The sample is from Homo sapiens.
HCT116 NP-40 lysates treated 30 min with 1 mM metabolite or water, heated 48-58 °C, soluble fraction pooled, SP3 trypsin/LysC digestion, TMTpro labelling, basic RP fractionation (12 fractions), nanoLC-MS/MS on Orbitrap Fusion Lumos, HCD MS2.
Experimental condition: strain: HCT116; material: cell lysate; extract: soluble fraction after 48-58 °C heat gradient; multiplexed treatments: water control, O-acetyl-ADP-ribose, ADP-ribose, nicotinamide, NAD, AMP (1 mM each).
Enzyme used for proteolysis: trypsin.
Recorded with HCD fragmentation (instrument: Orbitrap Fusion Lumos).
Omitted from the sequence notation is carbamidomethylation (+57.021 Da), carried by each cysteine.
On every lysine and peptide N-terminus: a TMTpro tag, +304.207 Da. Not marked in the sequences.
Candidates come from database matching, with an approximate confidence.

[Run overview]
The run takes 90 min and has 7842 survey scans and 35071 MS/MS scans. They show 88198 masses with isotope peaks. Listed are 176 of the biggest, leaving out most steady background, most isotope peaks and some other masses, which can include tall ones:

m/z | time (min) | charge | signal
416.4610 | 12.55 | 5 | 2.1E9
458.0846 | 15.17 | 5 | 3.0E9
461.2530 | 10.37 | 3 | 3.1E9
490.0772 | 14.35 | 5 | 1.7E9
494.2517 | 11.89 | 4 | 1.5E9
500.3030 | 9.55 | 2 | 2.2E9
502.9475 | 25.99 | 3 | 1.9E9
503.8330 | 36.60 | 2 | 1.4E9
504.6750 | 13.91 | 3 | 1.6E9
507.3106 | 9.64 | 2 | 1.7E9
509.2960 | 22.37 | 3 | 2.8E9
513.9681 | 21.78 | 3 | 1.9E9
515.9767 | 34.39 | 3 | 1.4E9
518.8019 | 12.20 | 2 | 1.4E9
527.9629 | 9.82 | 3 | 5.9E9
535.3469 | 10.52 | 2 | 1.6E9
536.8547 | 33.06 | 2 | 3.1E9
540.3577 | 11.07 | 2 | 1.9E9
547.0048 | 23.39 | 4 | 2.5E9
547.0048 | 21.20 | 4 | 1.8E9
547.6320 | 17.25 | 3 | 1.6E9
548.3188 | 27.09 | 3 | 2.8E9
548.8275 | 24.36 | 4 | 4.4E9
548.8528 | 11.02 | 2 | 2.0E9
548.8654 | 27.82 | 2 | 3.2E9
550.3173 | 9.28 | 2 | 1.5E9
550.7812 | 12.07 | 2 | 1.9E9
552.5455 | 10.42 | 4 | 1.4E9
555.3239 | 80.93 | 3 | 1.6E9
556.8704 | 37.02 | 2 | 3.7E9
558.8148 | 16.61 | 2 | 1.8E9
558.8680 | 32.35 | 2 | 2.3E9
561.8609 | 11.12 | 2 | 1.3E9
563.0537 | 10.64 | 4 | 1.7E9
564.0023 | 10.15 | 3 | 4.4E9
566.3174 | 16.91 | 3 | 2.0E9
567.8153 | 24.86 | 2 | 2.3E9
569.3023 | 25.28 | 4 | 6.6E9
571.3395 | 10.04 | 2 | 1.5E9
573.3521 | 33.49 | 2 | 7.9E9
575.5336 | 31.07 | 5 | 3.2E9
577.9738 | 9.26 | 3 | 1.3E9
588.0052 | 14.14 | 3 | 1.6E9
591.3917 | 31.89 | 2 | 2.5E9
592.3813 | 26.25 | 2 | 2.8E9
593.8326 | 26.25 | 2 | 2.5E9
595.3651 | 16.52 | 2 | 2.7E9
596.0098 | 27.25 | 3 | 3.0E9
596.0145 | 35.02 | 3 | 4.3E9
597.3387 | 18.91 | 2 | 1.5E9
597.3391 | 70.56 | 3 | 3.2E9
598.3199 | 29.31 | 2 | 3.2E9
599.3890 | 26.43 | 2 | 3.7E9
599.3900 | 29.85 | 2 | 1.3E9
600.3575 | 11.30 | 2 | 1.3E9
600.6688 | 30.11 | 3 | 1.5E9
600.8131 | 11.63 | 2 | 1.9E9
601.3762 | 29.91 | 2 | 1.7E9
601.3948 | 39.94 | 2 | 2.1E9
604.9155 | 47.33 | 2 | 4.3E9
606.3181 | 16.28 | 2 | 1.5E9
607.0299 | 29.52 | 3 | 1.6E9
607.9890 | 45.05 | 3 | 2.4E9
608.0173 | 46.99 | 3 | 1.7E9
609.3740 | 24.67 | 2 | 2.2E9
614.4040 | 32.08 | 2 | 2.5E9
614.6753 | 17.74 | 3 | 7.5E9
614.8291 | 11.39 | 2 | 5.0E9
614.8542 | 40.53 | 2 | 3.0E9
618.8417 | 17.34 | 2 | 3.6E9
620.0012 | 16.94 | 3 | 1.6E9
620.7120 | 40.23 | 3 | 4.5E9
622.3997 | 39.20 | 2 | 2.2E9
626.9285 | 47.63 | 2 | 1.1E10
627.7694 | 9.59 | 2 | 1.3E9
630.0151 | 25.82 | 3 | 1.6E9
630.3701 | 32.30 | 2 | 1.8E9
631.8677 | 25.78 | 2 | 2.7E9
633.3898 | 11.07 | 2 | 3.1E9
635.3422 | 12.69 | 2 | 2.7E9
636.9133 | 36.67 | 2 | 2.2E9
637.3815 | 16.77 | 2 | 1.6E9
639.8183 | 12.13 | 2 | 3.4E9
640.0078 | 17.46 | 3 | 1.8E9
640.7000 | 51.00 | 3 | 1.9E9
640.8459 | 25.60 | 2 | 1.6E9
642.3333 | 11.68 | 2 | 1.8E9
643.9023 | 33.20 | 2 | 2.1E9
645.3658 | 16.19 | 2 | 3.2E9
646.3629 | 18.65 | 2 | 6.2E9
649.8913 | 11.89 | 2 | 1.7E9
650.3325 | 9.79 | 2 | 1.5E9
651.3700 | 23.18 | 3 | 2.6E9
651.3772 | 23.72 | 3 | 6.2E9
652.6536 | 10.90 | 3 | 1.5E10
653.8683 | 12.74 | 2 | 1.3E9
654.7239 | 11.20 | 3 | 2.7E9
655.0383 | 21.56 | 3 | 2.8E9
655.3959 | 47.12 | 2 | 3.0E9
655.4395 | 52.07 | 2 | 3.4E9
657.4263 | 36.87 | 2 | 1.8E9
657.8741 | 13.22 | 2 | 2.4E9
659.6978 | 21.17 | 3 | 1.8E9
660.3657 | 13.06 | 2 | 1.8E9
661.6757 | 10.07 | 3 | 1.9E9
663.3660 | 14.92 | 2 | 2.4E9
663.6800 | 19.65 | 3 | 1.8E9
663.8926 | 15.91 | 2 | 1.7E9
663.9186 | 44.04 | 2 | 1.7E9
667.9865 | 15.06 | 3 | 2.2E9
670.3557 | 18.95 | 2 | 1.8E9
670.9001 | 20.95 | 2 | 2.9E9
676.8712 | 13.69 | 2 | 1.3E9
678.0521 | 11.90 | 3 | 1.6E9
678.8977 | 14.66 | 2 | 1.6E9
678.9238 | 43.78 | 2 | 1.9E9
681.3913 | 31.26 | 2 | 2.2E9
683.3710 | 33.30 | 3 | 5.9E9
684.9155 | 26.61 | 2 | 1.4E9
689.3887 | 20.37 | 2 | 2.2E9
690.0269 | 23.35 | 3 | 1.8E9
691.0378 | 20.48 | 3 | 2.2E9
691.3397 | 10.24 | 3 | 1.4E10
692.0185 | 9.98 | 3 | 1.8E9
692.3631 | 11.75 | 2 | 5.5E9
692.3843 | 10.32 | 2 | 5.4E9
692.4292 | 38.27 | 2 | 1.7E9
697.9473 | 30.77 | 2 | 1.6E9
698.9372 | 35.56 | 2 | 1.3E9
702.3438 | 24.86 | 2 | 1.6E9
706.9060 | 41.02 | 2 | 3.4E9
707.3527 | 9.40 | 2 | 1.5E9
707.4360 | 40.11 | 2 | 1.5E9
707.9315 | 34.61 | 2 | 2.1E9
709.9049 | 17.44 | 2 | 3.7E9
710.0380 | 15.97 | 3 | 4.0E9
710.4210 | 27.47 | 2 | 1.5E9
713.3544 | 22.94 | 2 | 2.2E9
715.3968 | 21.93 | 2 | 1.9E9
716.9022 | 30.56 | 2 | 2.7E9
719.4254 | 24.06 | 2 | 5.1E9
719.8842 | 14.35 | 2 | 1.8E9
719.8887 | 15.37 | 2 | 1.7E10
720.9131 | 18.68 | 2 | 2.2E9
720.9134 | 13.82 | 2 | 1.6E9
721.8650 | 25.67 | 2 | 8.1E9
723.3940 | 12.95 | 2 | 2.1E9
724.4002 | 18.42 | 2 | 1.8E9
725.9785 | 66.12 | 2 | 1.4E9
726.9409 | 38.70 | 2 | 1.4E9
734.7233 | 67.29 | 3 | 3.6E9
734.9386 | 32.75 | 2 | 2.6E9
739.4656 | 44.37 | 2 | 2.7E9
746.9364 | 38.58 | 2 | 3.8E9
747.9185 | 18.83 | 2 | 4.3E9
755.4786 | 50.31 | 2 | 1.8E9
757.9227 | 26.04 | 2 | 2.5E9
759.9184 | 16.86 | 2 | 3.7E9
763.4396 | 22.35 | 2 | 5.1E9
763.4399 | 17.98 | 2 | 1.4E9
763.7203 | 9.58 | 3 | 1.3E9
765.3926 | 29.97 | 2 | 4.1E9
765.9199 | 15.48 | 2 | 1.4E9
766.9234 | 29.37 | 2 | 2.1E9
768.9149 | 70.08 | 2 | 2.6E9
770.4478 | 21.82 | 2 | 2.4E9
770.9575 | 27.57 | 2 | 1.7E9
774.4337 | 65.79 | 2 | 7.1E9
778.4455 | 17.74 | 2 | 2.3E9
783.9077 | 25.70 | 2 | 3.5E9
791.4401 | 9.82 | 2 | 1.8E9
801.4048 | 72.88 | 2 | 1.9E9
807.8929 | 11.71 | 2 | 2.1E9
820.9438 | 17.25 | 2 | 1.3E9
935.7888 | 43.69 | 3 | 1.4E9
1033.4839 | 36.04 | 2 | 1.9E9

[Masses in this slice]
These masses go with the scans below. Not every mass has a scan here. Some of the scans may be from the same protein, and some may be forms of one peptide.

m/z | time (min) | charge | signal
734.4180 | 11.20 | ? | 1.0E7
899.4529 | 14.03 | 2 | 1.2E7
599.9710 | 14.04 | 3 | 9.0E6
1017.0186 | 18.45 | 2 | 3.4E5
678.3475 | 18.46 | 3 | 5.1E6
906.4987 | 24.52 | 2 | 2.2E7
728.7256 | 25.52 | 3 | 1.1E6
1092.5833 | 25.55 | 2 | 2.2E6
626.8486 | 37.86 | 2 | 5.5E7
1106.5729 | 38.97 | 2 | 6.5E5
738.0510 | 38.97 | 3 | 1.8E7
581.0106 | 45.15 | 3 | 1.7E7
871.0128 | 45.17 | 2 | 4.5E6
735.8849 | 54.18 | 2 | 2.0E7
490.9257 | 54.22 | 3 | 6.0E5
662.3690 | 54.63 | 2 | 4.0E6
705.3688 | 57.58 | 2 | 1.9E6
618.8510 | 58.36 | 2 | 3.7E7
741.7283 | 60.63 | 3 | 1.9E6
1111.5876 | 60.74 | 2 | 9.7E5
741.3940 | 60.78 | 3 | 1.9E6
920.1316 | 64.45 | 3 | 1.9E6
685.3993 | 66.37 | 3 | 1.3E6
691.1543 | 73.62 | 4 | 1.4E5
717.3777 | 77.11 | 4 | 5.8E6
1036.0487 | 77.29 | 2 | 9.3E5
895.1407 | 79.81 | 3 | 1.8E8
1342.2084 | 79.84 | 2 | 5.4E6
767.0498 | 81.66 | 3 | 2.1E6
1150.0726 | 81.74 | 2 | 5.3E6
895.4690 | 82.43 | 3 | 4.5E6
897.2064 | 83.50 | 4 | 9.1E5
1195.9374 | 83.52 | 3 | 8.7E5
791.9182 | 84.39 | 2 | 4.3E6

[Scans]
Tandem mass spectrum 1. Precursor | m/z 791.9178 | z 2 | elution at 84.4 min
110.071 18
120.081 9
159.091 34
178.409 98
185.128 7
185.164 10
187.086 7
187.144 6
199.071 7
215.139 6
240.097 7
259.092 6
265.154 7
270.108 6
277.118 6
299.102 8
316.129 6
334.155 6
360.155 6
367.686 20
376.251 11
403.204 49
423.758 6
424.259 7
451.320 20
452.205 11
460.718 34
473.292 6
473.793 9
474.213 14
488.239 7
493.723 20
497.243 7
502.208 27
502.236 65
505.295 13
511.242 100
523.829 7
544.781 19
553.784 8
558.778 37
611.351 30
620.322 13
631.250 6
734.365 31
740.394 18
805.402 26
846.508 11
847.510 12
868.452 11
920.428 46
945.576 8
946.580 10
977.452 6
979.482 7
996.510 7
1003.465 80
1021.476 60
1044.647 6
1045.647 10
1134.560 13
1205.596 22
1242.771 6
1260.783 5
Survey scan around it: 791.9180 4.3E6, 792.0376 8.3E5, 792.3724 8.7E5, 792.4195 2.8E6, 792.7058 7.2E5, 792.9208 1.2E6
What each peak is: 120.081 F immonium, 265.154 y2, 376.251 b1, 505.295 b2, 620.322 b3, 734.365 b4, 805.402 b5, 920.428 b6, 1003.465 b7-H2O, 1021.476 b7, 1134.560 b8, 1205.596 b9
Best hit: AEDNADTLALVF
Confidence: very strong
Alternative assignments: none found

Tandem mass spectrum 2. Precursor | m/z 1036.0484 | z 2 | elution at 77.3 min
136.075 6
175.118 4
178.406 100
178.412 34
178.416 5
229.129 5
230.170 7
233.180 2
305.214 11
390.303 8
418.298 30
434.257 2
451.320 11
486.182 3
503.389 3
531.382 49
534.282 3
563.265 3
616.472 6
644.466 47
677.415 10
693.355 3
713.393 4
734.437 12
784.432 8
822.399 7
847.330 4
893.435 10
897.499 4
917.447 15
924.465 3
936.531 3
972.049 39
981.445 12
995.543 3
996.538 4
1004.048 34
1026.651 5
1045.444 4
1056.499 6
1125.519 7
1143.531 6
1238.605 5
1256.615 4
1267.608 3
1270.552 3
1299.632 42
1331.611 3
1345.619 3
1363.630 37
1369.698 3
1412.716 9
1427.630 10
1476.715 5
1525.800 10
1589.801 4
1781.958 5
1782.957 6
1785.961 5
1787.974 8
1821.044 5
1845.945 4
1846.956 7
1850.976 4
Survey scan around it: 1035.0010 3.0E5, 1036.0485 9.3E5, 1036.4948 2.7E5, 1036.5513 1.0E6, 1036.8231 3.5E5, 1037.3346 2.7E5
What each peak is: 136.075 Y immonium, 175.118 y1, 305.214 cleaved tag, 390.303 a1, 418.298 b1, 503.389 a2, 531.382 b2, 616.472 a3, 644.466 b3, 981.445 y8-CH4SO, 1004.048 prec-CH4SO²⁺, 1026.651 b7, 1045.444 y8, 1363.630 y12-CH4SO, 1427.630 y12, 1476.715 y13-CH4SO, 1589.801 y14-CH4SO
Best hit: LLIPVADGM(ox)NEM(ox)YLR
Confidence: strong
Alternative assignments: none found

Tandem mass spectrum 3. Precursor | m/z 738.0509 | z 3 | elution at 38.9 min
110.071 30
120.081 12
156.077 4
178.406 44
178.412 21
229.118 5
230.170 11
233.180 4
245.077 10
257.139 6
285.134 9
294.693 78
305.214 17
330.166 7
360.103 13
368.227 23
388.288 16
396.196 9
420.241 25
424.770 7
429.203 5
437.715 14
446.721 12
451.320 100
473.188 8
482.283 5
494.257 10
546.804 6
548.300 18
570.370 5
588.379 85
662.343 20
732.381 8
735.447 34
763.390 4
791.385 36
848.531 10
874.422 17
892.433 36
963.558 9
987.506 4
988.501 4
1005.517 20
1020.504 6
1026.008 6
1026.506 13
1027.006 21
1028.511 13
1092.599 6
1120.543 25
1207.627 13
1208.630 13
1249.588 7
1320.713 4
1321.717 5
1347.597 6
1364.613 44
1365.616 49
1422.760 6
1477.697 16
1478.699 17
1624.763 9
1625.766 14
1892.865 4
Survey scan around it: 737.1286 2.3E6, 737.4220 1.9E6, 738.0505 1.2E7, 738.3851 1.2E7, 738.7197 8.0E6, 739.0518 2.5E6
What each peak is: 110.071 H immonium, 120.081 F immonium, 229.118 internal LD, 245.077 internal DE, 257.139 internal FH-CO, 285.134 internal FH, 294.693 y2²⁺, 305.214 cleaved tag, 330.166 internal TLD, 360.103 internal DED, 368.227 y3²⁺, 420.241 b1, 424.770 y4²⁺, 451.320 y1, 473.188 internal LDED, 482.283 y5²⁺, 546.804 y6²⁺, 548.300 b2, 570.370 y2-H2O, 588.379 y2, 662.343 b3, 732.381 prec-NH3³⁺, 735.447 y3, 763.390 a4, 791.385 b4, 848.531 y4, 874.422 b5-H2O, 892.433 b5, 963.558 y5, 987.506 b6-H2O, 988.501 b6-H2O isotope, 1005.517 b6, 1092.599 y6, 1120.543 b7, 1207.627 y7, 1208.630 y7 isotope, 1249.588 b8, 1320.713 y8, 1321.717 y8 isotope, 1347.597 b9-NH3, 1364.613 b9, 1365.616 b9 isotope, 1477.697 b10, 1478.699 b10 isotope, 1624.763 b11, 1625.766 b11 isotope
Best hit: DQNETLDEDLFHK
Confidence: very strong
Alternative assignments: none found

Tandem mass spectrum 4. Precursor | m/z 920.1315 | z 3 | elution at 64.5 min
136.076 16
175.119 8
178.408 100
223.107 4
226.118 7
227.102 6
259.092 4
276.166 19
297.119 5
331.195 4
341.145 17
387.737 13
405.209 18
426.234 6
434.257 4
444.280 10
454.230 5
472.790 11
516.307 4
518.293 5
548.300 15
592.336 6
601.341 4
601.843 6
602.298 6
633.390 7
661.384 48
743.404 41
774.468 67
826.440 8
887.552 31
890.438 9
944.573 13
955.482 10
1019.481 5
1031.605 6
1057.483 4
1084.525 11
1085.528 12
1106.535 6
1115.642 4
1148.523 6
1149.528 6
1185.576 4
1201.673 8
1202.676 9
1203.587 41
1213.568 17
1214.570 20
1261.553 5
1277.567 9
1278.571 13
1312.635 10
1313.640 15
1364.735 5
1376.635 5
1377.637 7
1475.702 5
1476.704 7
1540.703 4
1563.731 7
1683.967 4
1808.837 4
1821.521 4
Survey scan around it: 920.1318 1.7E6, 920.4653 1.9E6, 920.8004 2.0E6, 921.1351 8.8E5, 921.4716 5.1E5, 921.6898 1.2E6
What each peak is: 136.076 Y immonium, 175.119 y1, 226.118 internal PQ, 259.092 internal EE, 276.166 y2, 405.209 y3, 434.257 b1, 518.293 y4, 548.300 b2, 633.390 a3, 661.384 b3, 743.404 y6, 774.468 b4, 826.440 y7-CH4SO, 887.552 b5, 890.438 y7, 944.573 b6, 955.482 y8-CH4SO, 1019.481 y8, 1031.605 b7, 1084.525 y9-CH4SO, 1085.528 y9-CH4SO isotope, 1148.523 y9, 1149.528 y9 isotope, 1201.673 b9-H2O, 1202.676 b9-H2O isotope, 1213.568 y10-CH4SO, 1214.570 y10-CH4SO isotope, 1277.567 y10, 1278.571 y10 isotope, 1312.635 y11-CH4SO, 1313.640 y11-CH4SO isotope, 1364.735 b10-H2O, 1376.635 y11, 1377.637 y11 isotope, 1475.702 y12-CH4SO, 1476.704 y12-CH4SO isotope
Best hit: ENLLIGSTSYVEEEM(ox)PQIETR
Confidence: very strong
Alternative assignments: none found

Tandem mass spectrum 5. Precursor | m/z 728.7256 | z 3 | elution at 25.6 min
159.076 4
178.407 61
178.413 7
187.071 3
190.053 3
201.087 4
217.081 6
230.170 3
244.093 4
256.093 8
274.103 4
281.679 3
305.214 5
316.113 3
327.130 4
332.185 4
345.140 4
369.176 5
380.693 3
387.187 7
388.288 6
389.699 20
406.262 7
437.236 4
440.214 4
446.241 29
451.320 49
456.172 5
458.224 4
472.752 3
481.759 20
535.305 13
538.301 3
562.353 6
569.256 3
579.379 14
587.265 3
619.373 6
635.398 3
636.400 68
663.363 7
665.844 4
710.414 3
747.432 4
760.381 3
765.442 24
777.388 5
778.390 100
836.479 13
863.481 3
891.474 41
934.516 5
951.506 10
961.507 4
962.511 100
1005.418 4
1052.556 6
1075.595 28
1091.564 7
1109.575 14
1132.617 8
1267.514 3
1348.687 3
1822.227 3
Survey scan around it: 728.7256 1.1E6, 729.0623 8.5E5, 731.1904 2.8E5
What each peak is: 159.076 internal GT, 187.071 internal DA, 201.087 internal AE, 217.081 internal TD, 244.093 internal QD, 256.093 internal GTD-H2O, 274.103 internal GTD, 281.679 y2-NH3²⁺, 305.214 cleaved tag, 316.113 internal DAE, 345.140 internal GTDA, 387.187 internal LGTD, 406.262 b1, 451.320 y1, 535.305 b2, 562.353 y2-NH3, 579.379 y2, 619.373 y3-NH3, 636.400 y3, 663.363 b3, 747.432 y4-H2O, 760.381 b4-H2O, 765.442 y4, 778.390 b4, 836.479 y5, 863.481 a5, 891.474 b5, 934.516 a6, 951.506 y6, 962.511 b6, 1052.556 y7, 1075.595 b7, 1091.564 y8-H2O, 1109.575 y8, 1132.617 b8, 1348.687 b10
Best hit: TEQDLALGTDAEGQK
Confidence: very strong
Alternative assignments: none found

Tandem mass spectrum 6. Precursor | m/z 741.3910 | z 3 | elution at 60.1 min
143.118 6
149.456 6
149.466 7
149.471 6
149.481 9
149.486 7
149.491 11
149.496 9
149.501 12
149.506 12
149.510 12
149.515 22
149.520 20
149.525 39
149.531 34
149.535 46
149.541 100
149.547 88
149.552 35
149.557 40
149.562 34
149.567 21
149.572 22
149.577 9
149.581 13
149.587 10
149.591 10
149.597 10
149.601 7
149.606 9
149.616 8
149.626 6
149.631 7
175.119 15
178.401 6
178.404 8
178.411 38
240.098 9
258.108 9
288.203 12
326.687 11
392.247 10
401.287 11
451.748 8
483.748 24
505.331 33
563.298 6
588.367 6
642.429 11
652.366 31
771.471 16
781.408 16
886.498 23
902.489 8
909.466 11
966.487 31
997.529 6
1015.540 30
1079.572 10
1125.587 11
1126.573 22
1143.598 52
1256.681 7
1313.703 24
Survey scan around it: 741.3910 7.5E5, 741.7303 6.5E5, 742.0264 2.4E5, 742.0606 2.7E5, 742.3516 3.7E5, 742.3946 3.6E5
What each peak is: 175.119 y1, 288.203 y2, 392.247 b1, 401.287 y3, 505.331 b2, 563.298 y9-H2O²⁺, 588.367 b3-CH4SO, 642.429 y5, 652.366 b3, 771.471 y6, 781.408 b4, 886.498 y7, 902.489 b6-CH4SO, 909.466 b5, 966.487 b6, 997.529 y8-H2O, 1015.540 y8, 1079.572 b7, 1125.587 y9-H2O, 1126.573 y9-NH3, 1143.598 y9, 1256.681 y10, 1313.703 y11
Best hit: SLM(ox)EQGIQEDEQLLLR
Confidence: very strong
Alternative assignments: none found

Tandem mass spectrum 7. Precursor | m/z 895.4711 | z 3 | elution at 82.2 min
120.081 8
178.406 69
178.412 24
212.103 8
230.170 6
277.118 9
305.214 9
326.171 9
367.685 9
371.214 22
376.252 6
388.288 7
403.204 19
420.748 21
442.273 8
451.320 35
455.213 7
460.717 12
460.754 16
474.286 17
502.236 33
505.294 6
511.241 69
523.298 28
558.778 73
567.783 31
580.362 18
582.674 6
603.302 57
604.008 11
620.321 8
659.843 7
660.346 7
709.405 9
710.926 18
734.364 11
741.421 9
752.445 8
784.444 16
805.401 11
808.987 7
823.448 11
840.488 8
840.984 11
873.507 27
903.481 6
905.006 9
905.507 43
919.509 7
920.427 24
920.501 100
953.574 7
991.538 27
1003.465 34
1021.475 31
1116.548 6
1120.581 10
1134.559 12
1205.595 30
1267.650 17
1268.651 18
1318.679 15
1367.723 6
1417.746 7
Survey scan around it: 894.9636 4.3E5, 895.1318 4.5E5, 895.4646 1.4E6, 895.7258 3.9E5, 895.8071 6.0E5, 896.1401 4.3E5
Against scan 1, the neutral mass is about 1101.57 Da heavier. The peaks in common include that scan's b2, b3, b4, b5, b6, b7, b8 and b9.
What each peak is: 120.081 F immonium, 305.214 cleaved tag, 376.252 b1, 451.320 y1, 460.754 y5²⁺, 505.294 b2, 580.362 y2, 620.321 b3, 709.405 y3, 734.364 b4, 805.401 b5, 823.448 y4, 903.481 y5-NH3, 920.427 b6, 920.501 y5, 991.538 y6, 1003.465 b7-H2O, 1021.475 b7, 1116.548 b8-H2O, 1120.581 y7, 1134.559 b8, 1205.595 b9, 1267.650 y8, 1268.651 y8 isotope, 1318.679 b10, 1417.746 b11
Best hit: AEDNADTLALVFEAPNQ(deam)EK
Confidence: very strong
Alternative assignments: none found

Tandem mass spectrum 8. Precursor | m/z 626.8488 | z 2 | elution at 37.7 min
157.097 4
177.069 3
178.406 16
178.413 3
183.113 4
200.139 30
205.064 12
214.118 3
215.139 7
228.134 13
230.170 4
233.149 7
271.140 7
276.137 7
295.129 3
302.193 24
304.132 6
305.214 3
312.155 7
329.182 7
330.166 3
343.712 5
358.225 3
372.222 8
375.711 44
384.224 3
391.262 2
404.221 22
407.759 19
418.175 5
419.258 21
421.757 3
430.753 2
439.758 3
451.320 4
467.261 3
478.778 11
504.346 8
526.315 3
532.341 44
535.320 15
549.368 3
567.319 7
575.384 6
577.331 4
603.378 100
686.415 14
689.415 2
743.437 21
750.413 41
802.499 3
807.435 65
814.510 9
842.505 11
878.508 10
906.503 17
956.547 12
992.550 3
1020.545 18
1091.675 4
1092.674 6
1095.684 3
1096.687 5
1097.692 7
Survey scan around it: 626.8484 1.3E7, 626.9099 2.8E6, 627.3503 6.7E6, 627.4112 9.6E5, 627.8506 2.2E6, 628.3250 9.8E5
What each peak is: 157.097 internal GV, 177.069 internal M(ox)G-CO, 200.139 internal NL-CO, 205.064 internal M(ox)G, 214.118 internal VN, 215.139 y2-H2O, 228.134 internal NL, 233.149 y2, 271.140 internal GVN, 304.132 internal M(ox)GV, 305.214 cleaved tag, 329.182 y3-H2O, 330.166 y3-NH3, 384.224 internal GVNL, 391.262 a1, 418.175 internal M(ox)GVN, 419.258 b1, 504.346 a2, 532.341 b2, 575.384 a3, 603.378 b3, 686.415 b4-CH4SO, 743.437 b5-CH4SO, 750.413 b4, 807.435 b5, 842.505 b6-CH4SO, 878.508 a6, 906.503 b6, 956.547 b7-CH4SO, 992.550 a7, 1020.545 b7
Best hit: NLAM(ox)GVNLT
Confidence: very strong
Alternative assignments: none found

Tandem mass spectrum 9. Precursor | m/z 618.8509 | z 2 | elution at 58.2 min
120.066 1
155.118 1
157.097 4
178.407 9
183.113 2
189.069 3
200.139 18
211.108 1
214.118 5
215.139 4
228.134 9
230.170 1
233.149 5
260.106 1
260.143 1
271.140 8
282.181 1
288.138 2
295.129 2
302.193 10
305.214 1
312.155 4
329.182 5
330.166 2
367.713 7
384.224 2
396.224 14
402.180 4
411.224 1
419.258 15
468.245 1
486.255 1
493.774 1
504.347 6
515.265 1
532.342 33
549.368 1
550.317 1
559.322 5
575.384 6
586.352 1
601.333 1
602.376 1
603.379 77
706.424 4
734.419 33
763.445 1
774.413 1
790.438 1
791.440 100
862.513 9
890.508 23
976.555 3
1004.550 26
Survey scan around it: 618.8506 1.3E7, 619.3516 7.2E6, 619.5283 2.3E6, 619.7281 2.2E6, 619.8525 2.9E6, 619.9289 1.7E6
Against scan 8, this peptide measures about 16.00 Da lighter. Shared peaks include that scan's b1, b2, b3 and y2. Shifted by that mass: that scan's b4 to 734.419, b5 to 791.440, b6 to 890.508, b7 to 1004.550.
What each peak is: 120.066 y1, 157.097 internal GV, 189.069 internal MG, 200.139 internal NL-CO, 214.118 internal VN, 215.139 y2-H2O, 228.134 internal NL, 233.149 y2, 260.106 internal AMG, 271.140 internal GVN, 288.138 internal MGV, 305.214 cleaved tag, 329.182 y3-H2O, 330.166 y3-NH3, 384.224 internal GVNL, 402.180 internal MGVN, 419.258 b1, 486.255 y5-NH3, 504.347 a2, 532.342 b2, 575.384 a3, 586.352 b3-NH3, 603.379 b3, 706.424 a4, 734.419 b4, 763.445 a5, 774.413 b5-NH3, 791.440 b5, 862.513 a6, 890.508 b6, 976.555 a7, 1004.550 b7
Best hit: NLAMGVNLT
Confidence: very strong
Alternative assignments: none found

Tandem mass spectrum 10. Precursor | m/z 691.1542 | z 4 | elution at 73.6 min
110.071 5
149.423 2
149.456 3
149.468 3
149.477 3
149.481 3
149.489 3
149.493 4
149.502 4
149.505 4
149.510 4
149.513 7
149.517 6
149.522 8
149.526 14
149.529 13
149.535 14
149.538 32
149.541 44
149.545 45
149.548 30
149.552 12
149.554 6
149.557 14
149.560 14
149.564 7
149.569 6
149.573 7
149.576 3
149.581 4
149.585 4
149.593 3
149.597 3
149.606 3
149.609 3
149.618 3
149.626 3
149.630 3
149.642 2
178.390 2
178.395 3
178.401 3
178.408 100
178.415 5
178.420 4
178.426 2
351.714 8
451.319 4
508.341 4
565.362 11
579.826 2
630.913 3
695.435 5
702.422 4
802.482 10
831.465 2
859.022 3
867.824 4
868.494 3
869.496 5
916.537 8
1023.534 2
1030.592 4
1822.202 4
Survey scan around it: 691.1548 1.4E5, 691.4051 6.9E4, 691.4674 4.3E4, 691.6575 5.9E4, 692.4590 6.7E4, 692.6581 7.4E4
What each peak is: nothing assigned
Best hit: no peptide assigned

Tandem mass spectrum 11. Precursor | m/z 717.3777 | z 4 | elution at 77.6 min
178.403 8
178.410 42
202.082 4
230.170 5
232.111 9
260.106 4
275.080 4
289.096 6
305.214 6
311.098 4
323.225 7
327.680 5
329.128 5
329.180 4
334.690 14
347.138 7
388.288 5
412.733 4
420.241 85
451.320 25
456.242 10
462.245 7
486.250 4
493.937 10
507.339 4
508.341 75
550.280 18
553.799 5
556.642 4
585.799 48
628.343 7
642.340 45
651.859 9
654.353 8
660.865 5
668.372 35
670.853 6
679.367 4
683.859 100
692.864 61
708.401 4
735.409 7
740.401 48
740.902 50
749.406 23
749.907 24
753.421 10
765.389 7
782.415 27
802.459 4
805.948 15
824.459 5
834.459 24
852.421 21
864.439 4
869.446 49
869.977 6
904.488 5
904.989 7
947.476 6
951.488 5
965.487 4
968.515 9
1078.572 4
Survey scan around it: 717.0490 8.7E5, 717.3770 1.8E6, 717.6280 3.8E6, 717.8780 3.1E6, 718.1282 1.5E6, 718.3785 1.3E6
What each peak is: 202.082 internal SN, 232.111 internal CV-CO, 260.106 internal CV, 275.080 internal NC, 289.096 internal GAC, 305.214 cleaved tag, 327.680 b3²⁺, 334.690 y3²⁺, 347.138 internal AM(ox)Q, 412.733 b5²⁺, 420.241 b1, 451.320 y1, 486.250 b6²⁺, 508.341 y2, 550.280 b7²⁺, 585.799 b8²⁺, 642.340 b9²⁺, 654.353 b3, 668.372 y3, 683.859 b10-H2O²⁺, 692.864 b10²⁺, 735.409 b4-H2O, 740.401 b11-H2O²⁺, 740.902 b11-H2O²⁺ isotope, 749.406 b11²⁺, 749.907 b11²⁺ isotope, 753.421 b4, 765.389 y4-NH3, 782.415 y4, 805.948 b12²⁺, 824.459 b5, 834.459 b13²⁺, 852.421 y5-NH3, 869.446 y5, 869.977 b14²⁺, 951.488 y6-NH3, 968.515 y6
Best hit: DPHVAM(ox)QALTLLGACVSNCGK
Confidence: very strong
Alternative assignments: none found

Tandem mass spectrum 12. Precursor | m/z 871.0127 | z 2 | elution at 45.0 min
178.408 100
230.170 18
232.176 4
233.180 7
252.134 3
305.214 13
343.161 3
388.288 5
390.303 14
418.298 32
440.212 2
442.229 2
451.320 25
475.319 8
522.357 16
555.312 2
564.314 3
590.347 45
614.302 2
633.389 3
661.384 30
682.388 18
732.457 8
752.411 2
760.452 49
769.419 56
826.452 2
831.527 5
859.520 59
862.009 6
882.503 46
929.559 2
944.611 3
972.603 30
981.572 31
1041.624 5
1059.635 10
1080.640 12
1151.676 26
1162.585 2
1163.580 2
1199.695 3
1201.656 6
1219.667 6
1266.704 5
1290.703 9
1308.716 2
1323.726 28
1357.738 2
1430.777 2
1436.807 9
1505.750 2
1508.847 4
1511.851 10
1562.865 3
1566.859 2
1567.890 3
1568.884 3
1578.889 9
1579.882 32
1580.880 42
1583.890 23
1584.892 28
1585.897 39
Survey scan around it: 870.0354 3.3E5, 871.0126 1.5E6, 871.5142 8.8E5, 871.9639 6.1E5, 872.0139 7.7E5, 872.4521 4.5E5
What each peak is: 305.214 cleaved tag, 343.161 internal GDAV, 390.303 a1, 418.298 b1, 451.320 y1, 475.319 b2, 522.357 y2, 590.347 b3, 633.389 a4, 661.384 b4, 682.388 y3, 732.457 a5, 760.452 b5, 769.419 y4, 831.527 a6, 859.520 b6, 862.009 prec-H2O²⁺, 882.503 y5, 944.611 a7, 972.603 b7, 981.572 y6, 1041.624 b8-H2O, 1059.635 b8, 1080.640 y7, 1151.676 y8, 1201.656 b9-H2O, 1219.667 b9, 1266.704 y9, 1290.703 b10, 1323.726 y10
Best hit: IGDAVVISCAK
Confidence: very strong
Alternative assignments: none found

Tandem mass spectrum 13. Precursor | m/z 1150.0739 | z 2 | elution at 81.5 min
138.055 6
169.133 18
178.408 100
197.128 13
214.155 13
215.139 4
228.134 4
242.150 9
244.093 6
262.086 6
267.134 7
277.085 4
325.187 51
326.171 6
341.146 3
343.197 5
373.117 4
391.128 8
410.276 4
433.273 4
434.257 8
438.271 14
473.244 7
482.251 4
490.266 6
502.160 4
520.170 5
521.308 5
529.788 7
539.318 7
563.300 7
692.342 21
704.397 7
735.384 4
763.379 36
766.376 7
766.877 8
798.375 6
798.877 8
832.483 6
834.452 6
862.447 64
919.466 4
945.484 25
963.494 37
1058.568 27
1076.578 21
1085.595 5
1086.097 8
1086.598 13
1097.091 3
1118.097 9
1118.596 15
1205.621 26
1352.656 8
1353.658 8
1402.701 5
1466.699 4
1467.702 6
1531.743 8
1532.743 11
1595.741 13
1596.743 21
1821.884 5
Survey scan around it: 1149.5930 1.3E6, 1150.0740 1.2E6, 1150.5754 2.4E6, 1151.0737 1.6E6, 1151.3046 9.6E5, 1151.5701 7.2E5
What each peak is: 267.134 y2, 325.187 internal PVQ, 326.171 internal EPV, 341.146 internal NEP, 343.197 internal QLT, 373.117 internal EM(ox)N-H2O, 391.128 internal EM(ox)N, 434.257 b1, 438.271 internal PVQL, 490.266 y4-H2O, 520.170 internal EM(ox)NE, 539.318 internal PVQLT, 563.300 b2, 692.342 b3, 704.397 y6, 735.384 a4, 763.379 b4, 834.452 a5, 862.447 b5, 945.484 b6-H2O, 963.494 b6, 1058.568 b7-H2O, 1076.578 b7, 1205.621 b8, 1352.656 b9, 1353.658 b9 isotope, 1402.701 b10-CH4SO, 1466.699 b10, 1467.702 b10 isotope, 1531.743 b11-CH4SO, 1532.743 b11-CH4SO isotope, 1595.741 b11, 1596.743 b11 isotope
Best hit: EEEAVTIEM(ox)NEPVQLTF
Confidence: very strong
Alternative assignments: none found

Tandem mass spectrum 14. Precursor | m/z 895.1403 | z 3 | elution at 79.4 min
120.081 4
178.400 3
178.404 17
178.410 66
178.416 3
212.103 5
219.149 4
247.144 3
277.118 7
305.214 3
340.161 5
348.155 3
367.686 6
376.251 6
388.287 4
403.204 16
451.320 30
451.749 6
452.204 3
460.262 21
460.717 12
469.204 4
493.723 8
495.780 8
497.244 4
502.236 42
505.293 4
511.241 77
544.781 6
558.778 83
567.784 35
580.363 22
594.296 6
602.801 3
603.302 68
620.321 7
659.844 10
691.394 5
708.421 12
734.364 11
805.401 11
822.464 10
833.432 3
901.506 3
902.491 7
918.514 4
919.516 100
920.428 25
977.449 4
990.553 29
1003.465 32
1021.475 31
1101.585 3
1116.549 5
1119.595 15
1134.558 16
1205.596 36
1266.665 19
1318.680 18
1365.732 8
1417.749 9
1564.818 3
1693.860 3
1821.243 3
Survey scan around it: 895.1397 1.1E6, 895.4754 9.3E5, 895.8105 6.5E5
Against scan 7, the neutral mass is about 0.99 Da lighter. Recurring here: that scan's b6, b7, b8, b9, b10, b11, y1 and y2. Shifted by that mass, divided by the ion's charge: that scan's y3 to 708.421, y4 to 822.464, y5 to 919.516, y5²⁺ to 460.262, y6 to 990.553.
What each peak is: 120.081 F immonium, 212.103 internal PN, 219.149 internal VF-CO, 247.144 internal VF, 277.118 internal FE, 305.214 cleaved tag, 340.161 internal PNQ, 348.155 internal FEA, 376.251 b1, 451.320 y1, 451.749 y5-NH3²⁺, 460.262 y5²⁺, 469.204 internal PNQE, 495.780 y6²⁺, 505.293 b2, 580.363 y2, 620.321 b3, 691.394 y3-NH3, 708.421 y3, 734.364 b4, 805.401 b5, 822.464 y4, 901.506 y5-H2O, 902.491 y5-NH3, 919.516 y5, 920.428 b6, 990.553 y6, 1003.465 b7-H2O, 1021.475 b7, 1101.585 y7-H2O, 1116.549 b8-H2O, 1119.595 y7, 1134.558 b8, 1205.596 b9, 1266.665 y8, 1318.680 b10, 1365.732 y9, 1417.749 b11, 1564.818 b12, 1693.860 b13
Best hit: AEDNADTLALVFEAPNQEK
Confidence: very strong
Alternative assignments: none found

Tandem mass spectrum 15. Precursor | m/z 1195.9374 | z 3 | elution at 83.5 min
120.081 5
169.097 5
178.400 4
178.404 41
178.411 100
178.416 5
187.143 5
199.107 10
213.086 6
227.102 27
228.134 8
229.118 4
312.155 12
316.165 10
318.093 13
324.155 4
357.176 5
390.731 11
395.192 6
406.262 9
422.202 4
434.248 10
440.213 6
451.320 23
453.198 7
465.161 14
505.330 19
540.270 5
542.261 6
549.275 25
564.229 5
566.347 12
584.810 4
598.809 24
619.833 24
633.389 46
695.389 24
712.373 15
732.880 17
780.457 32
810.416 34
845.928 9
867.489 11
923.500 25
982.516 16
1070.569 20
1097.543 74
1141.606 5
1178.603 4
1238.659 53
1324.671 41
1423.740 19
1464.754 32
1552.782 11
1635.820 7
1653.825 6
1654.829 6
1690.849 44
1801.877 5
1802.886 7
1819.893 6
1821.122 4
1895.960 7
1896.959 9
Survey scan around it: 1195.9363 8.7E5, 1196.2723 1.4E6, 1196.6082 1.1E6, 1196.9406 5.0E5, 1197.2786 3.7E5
What each peak is: 120.081 F immonium, 169.097 internal PA, 199.107 internal EP-CO, 227.102 internal EP, 228.134 internal VQ, 229.118 internal VE, 316.165 internal PAF, 318.093 internal SDD, 324.155 internal PEP, 357.176 internal QVE, 395.192 internal PEPA, 406.262 b1, 451.320 y1, 453.198 internal EPEP, 465.161 internal FSDD, 505.330 b2, 542.261 internal PEPAF, 566.347 y2, 619.833 y8²⁺, 633.389 b3, 695.389 y3, 732.880 y10²⁺, 780.457 b4, 810.416 y4, 845.928 y12²⁺, 867.489 b5, 923.500 y5, 982.516 b6, 1070.569 y6, 1097.543 b7, 1141.606 y7, 1178.603 b8-H2O, 1238.659 y8, 1324.671 b9, 1423.740 b10, 1464.754 y10, 1552.782 b11, 1635.820 b12-H2O, 1653.825 b12, 1654.829 b12 isotope, 1690.849 y12, 1801.877 y13-H2O, 1802.886 y13-H2O isotope, 1819.893 y13, 1895.960 b14, 1896.959 b14 isotope
Best hit: TVQFSDDVQVETIEPEPEPAFIDEDK
Confidence: very strong
Alternative assignments: none found

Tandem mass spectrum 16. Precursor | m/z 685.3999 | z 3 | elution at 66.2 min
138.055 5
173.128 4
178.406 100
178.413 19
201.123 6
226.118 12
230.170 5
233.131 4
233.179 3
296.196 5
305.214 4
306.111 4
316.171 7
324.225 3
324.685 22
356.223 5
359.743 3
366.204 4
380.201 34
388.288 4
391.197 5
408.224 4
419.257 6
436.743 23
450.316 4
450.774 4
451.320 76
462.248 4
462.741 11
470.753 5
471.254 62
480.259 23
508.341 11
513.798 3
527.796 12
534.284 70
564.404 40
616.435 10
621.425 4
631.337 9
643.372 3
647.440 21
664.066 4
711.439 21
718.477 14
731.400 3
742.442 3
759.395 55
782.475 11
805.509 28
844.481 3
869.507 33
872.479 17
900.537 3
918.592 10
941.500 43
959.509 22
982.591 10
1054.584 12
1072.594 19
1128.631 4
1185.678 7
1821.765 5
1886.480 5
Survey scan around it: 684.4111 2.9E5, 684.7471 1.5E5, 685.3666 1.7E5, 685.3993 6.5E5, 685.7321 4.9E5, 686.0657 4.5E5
What each peak is: 173.128 internal LS-CO, 201.123 internal LS, 226.118 internal PQ, 305.214 cleaved tag, 306.111 internal SAM(ox), 324.225 y3-CH4SO²⁺, 356.223 y3²⁺, 419.257 b1, 451.320 y1, 534.284 b2, 564.404 y2, 631.337 b3, 647.440 y3-CH4SO, 664.066 prec-CH4SO³⁺, 711.439 y3, 718.477 y4-CH4SO, 731.400 a4, 759.395 b4, 782.475 y4, 805.509 y5-CH4SO, 844.481 a5, 869.507 y5, 872.479 b5, 918.592 y6-CH4SO, 941.500 b6-H2O, 959.509 b6, 982.591 y6, 1054.584 b7-H2O, 1072.594 b7, 1185.678 b8
Best hit: NDPQLSLISAM(ox)IK
Confidence: very strong
Alternative assignments: none found

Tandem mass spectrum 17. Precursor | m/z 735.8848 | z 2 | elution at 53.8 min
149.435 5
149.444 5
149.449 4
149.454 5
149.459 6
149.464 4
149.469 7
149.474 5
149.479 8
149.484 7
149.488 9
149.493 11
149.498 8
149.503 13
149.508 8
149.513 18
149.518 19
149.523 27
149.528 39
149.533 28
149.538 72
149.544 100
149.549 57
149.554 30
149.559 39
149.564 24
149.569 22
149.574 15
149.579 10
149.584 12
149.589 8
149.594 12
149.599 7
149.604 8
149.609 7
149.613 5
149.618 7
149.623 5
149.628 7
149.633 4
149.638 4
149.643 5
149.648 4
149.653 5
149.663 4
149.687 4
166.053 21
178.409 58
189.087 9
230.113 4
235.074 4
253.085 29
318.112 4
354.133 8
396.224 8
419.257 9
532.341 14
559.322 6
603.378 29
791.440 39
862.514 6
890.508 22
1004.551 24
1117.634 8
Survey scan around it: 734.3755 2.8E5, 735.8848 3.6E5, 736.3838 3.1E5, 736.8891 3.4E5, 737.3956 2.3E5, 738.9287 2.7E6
Compared with scan 8, this peptide measures about 218.07 Da heavier. Recurring here: scan 8's b1, b2 and b3.
What each peak is: 166.053 y1, 189.087 y2-CH4SO, 235.074 y2-H2O, 253.085 y2, 354.133 y3, 419.257 b1, 532.341 b2, 603.378 b3, 791.440 b5, 862.514 a6, 890.508 b6, 1004.551 b7, 1117.634 b8
Best hit: NLAMGVNLTSM(ox)
Confidence: very strong
Alternative assignments: none found

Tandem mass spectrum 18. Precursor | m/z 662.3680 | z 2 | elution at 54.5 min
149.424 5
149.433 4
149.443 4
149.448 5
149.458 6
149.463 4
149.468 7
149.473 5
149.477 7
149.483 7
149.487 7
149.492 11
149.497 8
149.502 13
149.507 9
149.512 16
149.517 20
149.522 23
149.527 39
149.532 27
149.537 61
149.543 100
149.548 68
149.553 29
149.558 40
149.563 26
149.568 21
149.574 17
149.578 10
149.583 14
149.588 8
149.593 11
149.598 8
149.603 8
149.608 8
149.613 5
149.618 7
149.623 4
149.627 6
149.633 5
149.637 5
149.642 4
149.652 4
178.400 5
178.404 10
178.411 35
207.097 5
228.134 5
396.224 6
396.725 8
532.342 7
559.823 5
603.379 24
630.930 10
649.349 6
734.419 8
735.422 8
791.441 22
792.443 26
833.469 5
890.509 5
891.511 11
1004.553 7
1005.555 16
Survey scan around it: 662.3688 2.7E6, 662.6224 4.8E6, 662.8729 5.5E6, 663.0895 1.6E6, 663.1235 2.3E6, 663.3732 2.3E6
Compared with scan 9, this peptide measures about 87.03 Da heavier. Shared peaks include scan 9's b2, b3, b4, b5, b6 and b7. Shifted by that mass: scan 9's y1 to 207.097 (y2 here).
What each peak is: 207.097 y2, 532.342 b2, 603.379 b3, 734.419 b4, 791.441 b5, 890.509 b6, 1004.553 b7
Best hit: NLAMGVNLTS
Confidence: strong
Alternative assignments: none found

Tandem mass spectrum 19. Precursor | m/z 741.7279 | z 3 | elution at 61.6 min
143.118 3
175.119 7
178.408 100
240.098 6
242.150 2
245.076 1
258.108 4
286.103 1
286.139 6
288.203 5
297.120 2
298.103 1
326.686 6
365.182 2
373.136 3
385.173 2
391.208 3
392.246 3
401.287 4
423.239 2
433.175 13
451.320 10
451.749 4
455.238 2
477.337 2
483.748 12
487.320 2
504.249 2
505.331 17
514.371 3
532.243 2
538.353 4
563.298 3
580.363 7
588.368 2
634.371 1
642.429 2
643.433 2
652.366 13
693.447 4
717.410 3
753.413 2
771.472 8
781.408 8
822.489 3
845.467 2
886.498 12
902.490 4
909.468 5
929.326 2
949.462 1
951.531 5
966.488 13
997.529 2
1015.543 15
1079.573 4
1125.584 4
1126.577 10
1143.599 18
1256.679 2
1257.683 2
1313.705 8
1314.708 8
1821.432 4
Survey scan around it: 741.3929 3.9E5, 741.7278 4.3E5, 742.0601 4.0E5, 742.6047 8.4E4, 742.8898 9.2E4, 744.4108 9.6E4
What each peak is: 175.119 y1, 240.098 internal EQ-H2O, 242.150 internal IQ, 245.076 internal ED, 258.108 internal EQ, 288.203 y2, 373.136 internal QED, 392.246 b1, 401.287 y3, 477.337 a2, 487.320 b2-H2O, 505.331 b2, 514.371 y4, 563.298 y9-H2O²⁺, 588.368 b3-CH4SO, 642.429 y5, 643.433 y5 isotope, 652.366 b3, 717.410 b4-CH4SO, 753.413 a4, 771.472 y6, 781.408 b4, 845.467 b5-CH4SO, 886.498 y7, 902.490 b6-CH4SO, 909.468 b5, 949.462 b6-NH3, 966.488 b6, 997.529 y8-H2O, 1015.543 y8, 1079.573 b7, 1125.584 y9-H2O, 1126.577 y9-NH3, 1143.599 y9, 1256.679 y10, 1257.683 y10 isotope, 1313.705 y11, 1314.708 y11 isotope
Best hit: SLM(ox)EQGIQEDEQLLLR with an M+1 precursor
Confidence: very strong
Alternative assignments: none found

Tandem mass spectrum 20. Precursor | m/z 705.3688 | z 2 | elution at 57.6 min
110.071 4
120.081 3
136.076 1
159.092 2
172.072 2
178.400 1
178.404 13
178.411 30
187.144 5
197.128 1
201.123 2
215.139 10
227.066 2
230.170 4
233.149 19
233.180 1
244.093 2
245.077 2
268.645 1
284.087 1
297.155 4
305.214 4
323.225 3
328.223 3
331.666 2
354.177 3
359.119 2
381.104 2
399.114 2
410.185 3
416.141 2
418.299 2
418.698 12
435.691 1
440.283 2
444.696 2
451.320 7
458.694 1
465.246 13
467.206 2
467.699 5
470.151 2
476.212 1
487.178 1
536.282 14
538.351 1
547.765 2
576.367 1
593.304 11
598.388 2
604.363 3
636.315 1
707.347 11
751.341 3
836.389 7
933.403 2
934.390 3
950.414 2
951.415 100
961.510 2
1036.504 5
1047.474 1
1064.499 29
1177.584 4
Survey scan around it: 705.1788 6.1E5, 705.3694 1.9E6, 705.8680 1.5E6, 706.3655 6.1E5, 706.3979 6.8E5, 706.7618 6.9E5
What each peak is: 172.072 internal GN, 215.139 y2-H2O, 227.066 internal ED-H2O, 233.149 y2, 244.093 internal NE, 245.077 internal ED, 305.214 cleaved tag, 328.223 y3-H2O, 359.119 internal NED, 416.141 internal GNED, 465.246 b1, 536.282 b2, 593.304 b3, 707.347 b4, 836.389 b5, 933.403 b6-H2O, 934.390 b6-NH3, 951.415 b6, 1036.504 a7, 1047.474 b7-NH3, 1064.499 b7, 1177.584 b8
Best hit: CAGNEDIITL
Confidence: very strong
Alternative assignments: none found

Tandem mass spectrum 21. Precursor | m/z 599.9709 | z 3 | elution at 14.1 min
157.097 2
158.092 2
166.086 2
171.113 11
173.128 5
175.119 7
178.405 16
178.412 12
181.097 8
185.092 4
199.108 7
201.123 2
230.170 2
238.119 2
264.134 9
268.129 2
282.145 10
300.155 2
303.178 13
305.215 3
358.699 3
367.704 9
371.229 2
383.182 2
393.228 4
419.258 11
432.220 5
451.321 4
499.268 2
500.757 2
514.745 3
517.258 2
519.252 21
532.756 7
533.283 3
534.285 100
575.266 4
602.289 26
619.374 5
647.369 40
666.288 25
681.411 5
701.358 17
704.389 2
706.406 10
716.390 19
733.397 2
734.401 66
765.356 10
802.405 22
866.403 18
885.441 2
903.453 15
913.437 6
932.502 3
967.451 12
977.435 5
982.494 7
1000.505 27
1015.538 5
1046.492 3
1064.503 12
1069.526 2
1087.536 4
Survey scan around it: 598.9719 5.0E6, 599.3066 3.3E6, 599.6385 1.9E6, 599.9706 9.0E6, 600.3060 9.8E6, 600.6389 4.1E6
What each peak is: 157.097 internal SP-CO, 158.092 y1-NH3, 171.113 internal PT-CO, 173.128 internal LS-CO, 175.119 y1, 181.097 internal PT-H2O, 185.092 internal SP, 199.108 internal PT, 201.123 internal LS, 282.145 internal PTT-H2O, 300.155 internal PTT, 303.178 y3, 305.215 cleaved tag, 383.182 y7²⁺, 419.258 b1, 432.220 y4, 500.757 y10-CH4SO²⁺, 517.258 b2-NH3, 519.252 y5, 532.756 y10²⁺, 534.285 b2, 602.289 y6-CH4SO, 619.374 a3, 647.369 b3, 666.288 y6, 701.358 y7-CH4SO, 706.406 a4, 716.390 b4-H2O, 734.401 b4, 765.356 y7, 802.405 y8-CH4SO, 866.403 y8, 903.453 y9-CH4SO, 932.502 b6, 967.451 y9, 1000.505 y10-CH4SO, 1015.538 b7-H2O, 1046.492 y10-H2O, 1064.503 y10, 1087.536 y11-CH4SO
Best hit: NDLSPTTVM(ox)SEGAR
Confidence: very strong
Alternative assignments: none found

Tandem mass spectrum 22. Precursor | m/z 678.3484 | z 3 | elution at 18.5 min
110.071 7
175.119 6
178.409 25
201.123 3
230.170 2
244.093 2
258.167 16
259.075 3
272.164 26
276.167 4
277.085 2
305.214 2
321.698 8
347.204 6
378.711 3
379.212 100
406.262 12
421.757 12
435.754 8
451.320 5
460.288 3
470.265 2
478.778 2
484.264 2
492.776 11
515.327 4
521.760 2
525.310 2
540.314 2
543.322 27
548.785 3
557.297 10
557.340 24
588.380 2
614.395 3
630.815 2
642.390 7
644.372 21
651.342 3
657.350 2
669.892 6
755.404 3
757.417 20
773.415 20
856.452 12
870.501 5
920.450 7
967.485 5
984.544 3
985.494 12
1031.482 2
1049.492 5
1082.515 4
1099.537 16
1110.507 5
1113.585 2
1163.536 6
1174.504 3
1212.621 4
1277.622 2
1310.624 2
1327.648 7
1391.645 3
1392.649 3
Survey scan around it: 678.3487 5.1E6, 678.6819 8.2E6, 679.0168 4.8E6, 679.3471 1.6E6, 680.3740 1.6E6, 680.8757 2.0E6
What each peak is: 110.071 H immonium, 175.119 y1, 244.093 internal NE, 259.075 internal EM(ox)-H2O, 272.164 b2²⁺, 276.167 y2, 277.085 internal EM(ox), 305.214 cleaved tag, 321.698 b3²⁺, 347.204 y3, 379.212 b4²⁺, 406.262 b1, 435.754 b5²⁺, 460.288 y4, 484.264 b6-NH3²⁺, 492.776 b6²⁺, 515.327 a2, 525.310 b2-H2O, 540.314 y5-NH3, 543.322 b2, 548.785 b7-NH3²⁺, 557.297 b7²⁺, 557.340 y5, 614.395 a3, 630.815 b8²⁺, 642.390 b3, 644.372 y6, 755.404 y7-H2O, 757.417 b4, 773.415 y7, 856.452 y8-CH4SO, 870.501 b5, 920.450 y8, 984.544 b6, 985.494 y9-CH4SO, 1031.482 y9-H2O, 1049.492 y9, 1099.537 y10-CH4SO, 1113.585 b7, 1163.536 y10, 1212.621 y11-CH4SO, 1327.648 y12-CH4SO, 1391.645 y12, 1392.649 y12 isotope
Best hit: THVDINEM(ox)ESPLATR
Confidence: very strong
Alternative assignments: none found

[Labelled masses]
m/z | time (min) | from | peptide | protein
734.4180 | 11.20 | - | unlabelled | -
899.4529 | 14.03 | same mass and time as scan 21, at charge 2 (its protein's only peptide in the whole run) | NDLSPTTVM(ox)SEGAR | BLVRB (rests on one peptide)
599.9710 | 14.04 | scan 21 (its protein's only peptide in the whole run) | NDLSPTTVM(ox)SEGAR | BLVRB (rests on one peptide)
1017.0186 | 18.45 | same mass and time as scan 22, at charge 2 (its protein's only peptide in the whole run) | THVDINEM(ox)ESPLATR | NT5C2 (rests on one peptide)
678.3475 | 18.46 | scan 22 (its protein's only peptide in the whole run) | THVDINEM(ox)ESPLATR | NT5C2 (rests on one peptide)
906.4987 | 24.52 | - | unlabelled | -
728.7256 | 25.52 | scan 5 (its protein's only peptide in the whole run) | TEQDLALGTDAEGQK | STXBP3 (rests on one peptide)
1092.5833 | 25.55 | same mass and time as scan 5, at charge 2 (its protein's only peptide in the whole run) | TEQDLALGTDAEGQK | STXBP3 (rests on one peptide)
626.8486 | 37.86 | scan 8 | NLAM(ox)GVNLT | PCNA
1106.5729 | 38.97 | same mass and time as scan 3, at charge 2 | DQNETLDEDLFHK | FERMT1
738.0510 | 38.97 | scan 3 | DQNETLDEDLFHK | FERMT1
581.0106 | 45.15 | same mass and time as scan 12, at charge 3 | IGDAVVISCAK | PCNA
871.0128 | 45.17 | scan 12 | IGDAVVISCAK | PCNA
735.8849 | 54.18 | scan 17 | NLAMGVNLTSM(ox) | PCNA
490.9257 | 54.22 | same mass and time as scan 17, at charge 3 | NLAMGVNLTSM(ox) | PCNA
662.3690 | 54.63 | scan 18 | NLAMGVNLTS | PCNA
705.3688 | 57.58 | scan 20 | CAGNEDIITL | PCNA
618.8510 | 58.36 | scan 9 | NLAMGVNLT | PCNA
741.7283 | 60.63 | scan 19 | SLM(ox)EQGIQEDEQLLLR with an M+1 precursor | FERMT1
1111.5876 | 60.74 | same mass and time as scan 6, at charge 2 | SLM(ox)EQGIQEDEQLLLR | FERMT1
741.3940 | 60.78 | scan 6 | SLM(ox)EQGIQEDEQLLLR | FERMT1
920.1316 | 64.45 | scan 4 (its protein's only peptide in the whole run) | ENLLIGSTSYVEEEM(ox)PQIETR | ECT2 (rests on one peptide)
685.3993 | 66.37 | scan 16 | NDPQLSLISAM(ox)IK | STAM
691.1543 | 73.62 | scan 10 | unlabelled | -
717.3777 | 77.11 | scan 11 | DPHVAM(ox)QALTLLGACVSNCGK | STAM
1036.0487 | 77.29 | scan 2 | LLIPVADGM(ox)NEM(ox)YLR | FERMT1
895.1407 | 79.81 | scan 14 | AEDNADTLALVFEAPNQEK | PCNA
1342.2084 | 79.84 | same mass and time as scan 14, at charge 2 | AEDNADTLALVFEAPNQEK | PCNA
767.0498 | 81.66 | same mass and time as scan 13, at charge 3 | EEEAVTIEM(ox)NEPVQLTF | PCNA
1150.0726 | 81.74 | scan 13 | EEEAVTIEM(ox)NEPVQLTF | PCNA
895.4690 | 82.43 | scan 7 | AEDNADTLALVFEAPNQ(deam)EK | PCNA
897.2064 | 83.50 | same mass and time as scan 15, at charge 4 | TVQFSDDVQVETIEPEPEPAFIDEDK | STAM
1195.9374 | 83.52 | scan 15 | TVQFSDDVQVETIEPEPEPAFIDEDK | STAM
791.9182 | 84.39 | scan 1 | AEDNADTLALVF | PCNA

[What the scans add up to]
- Scans 1, 7, 8, 9, 12, 13, 14, 17, 18 and 20: 8 peptides of Proliferating cell nuclear antigen (PCNA, P12004). These scans cover residues 65-75, 81-90, 92-110, 154-164 and 191-207 of its 261 residues.
- Scans 2, 3, 6 and 19: 3 peptides of Fermitin family homolog 1 (FERMT1, Q9BQL6). These scans cover residues 256-271, 440-454 and 659-671 of its 677 residues.
- Scans 11, 15 and 16: 3 peptides of Signal transducing adapter molecule 1 (STAM, Q92783). These scans cover residues 58-78, 121-133 and 281-306 of its 540 residues.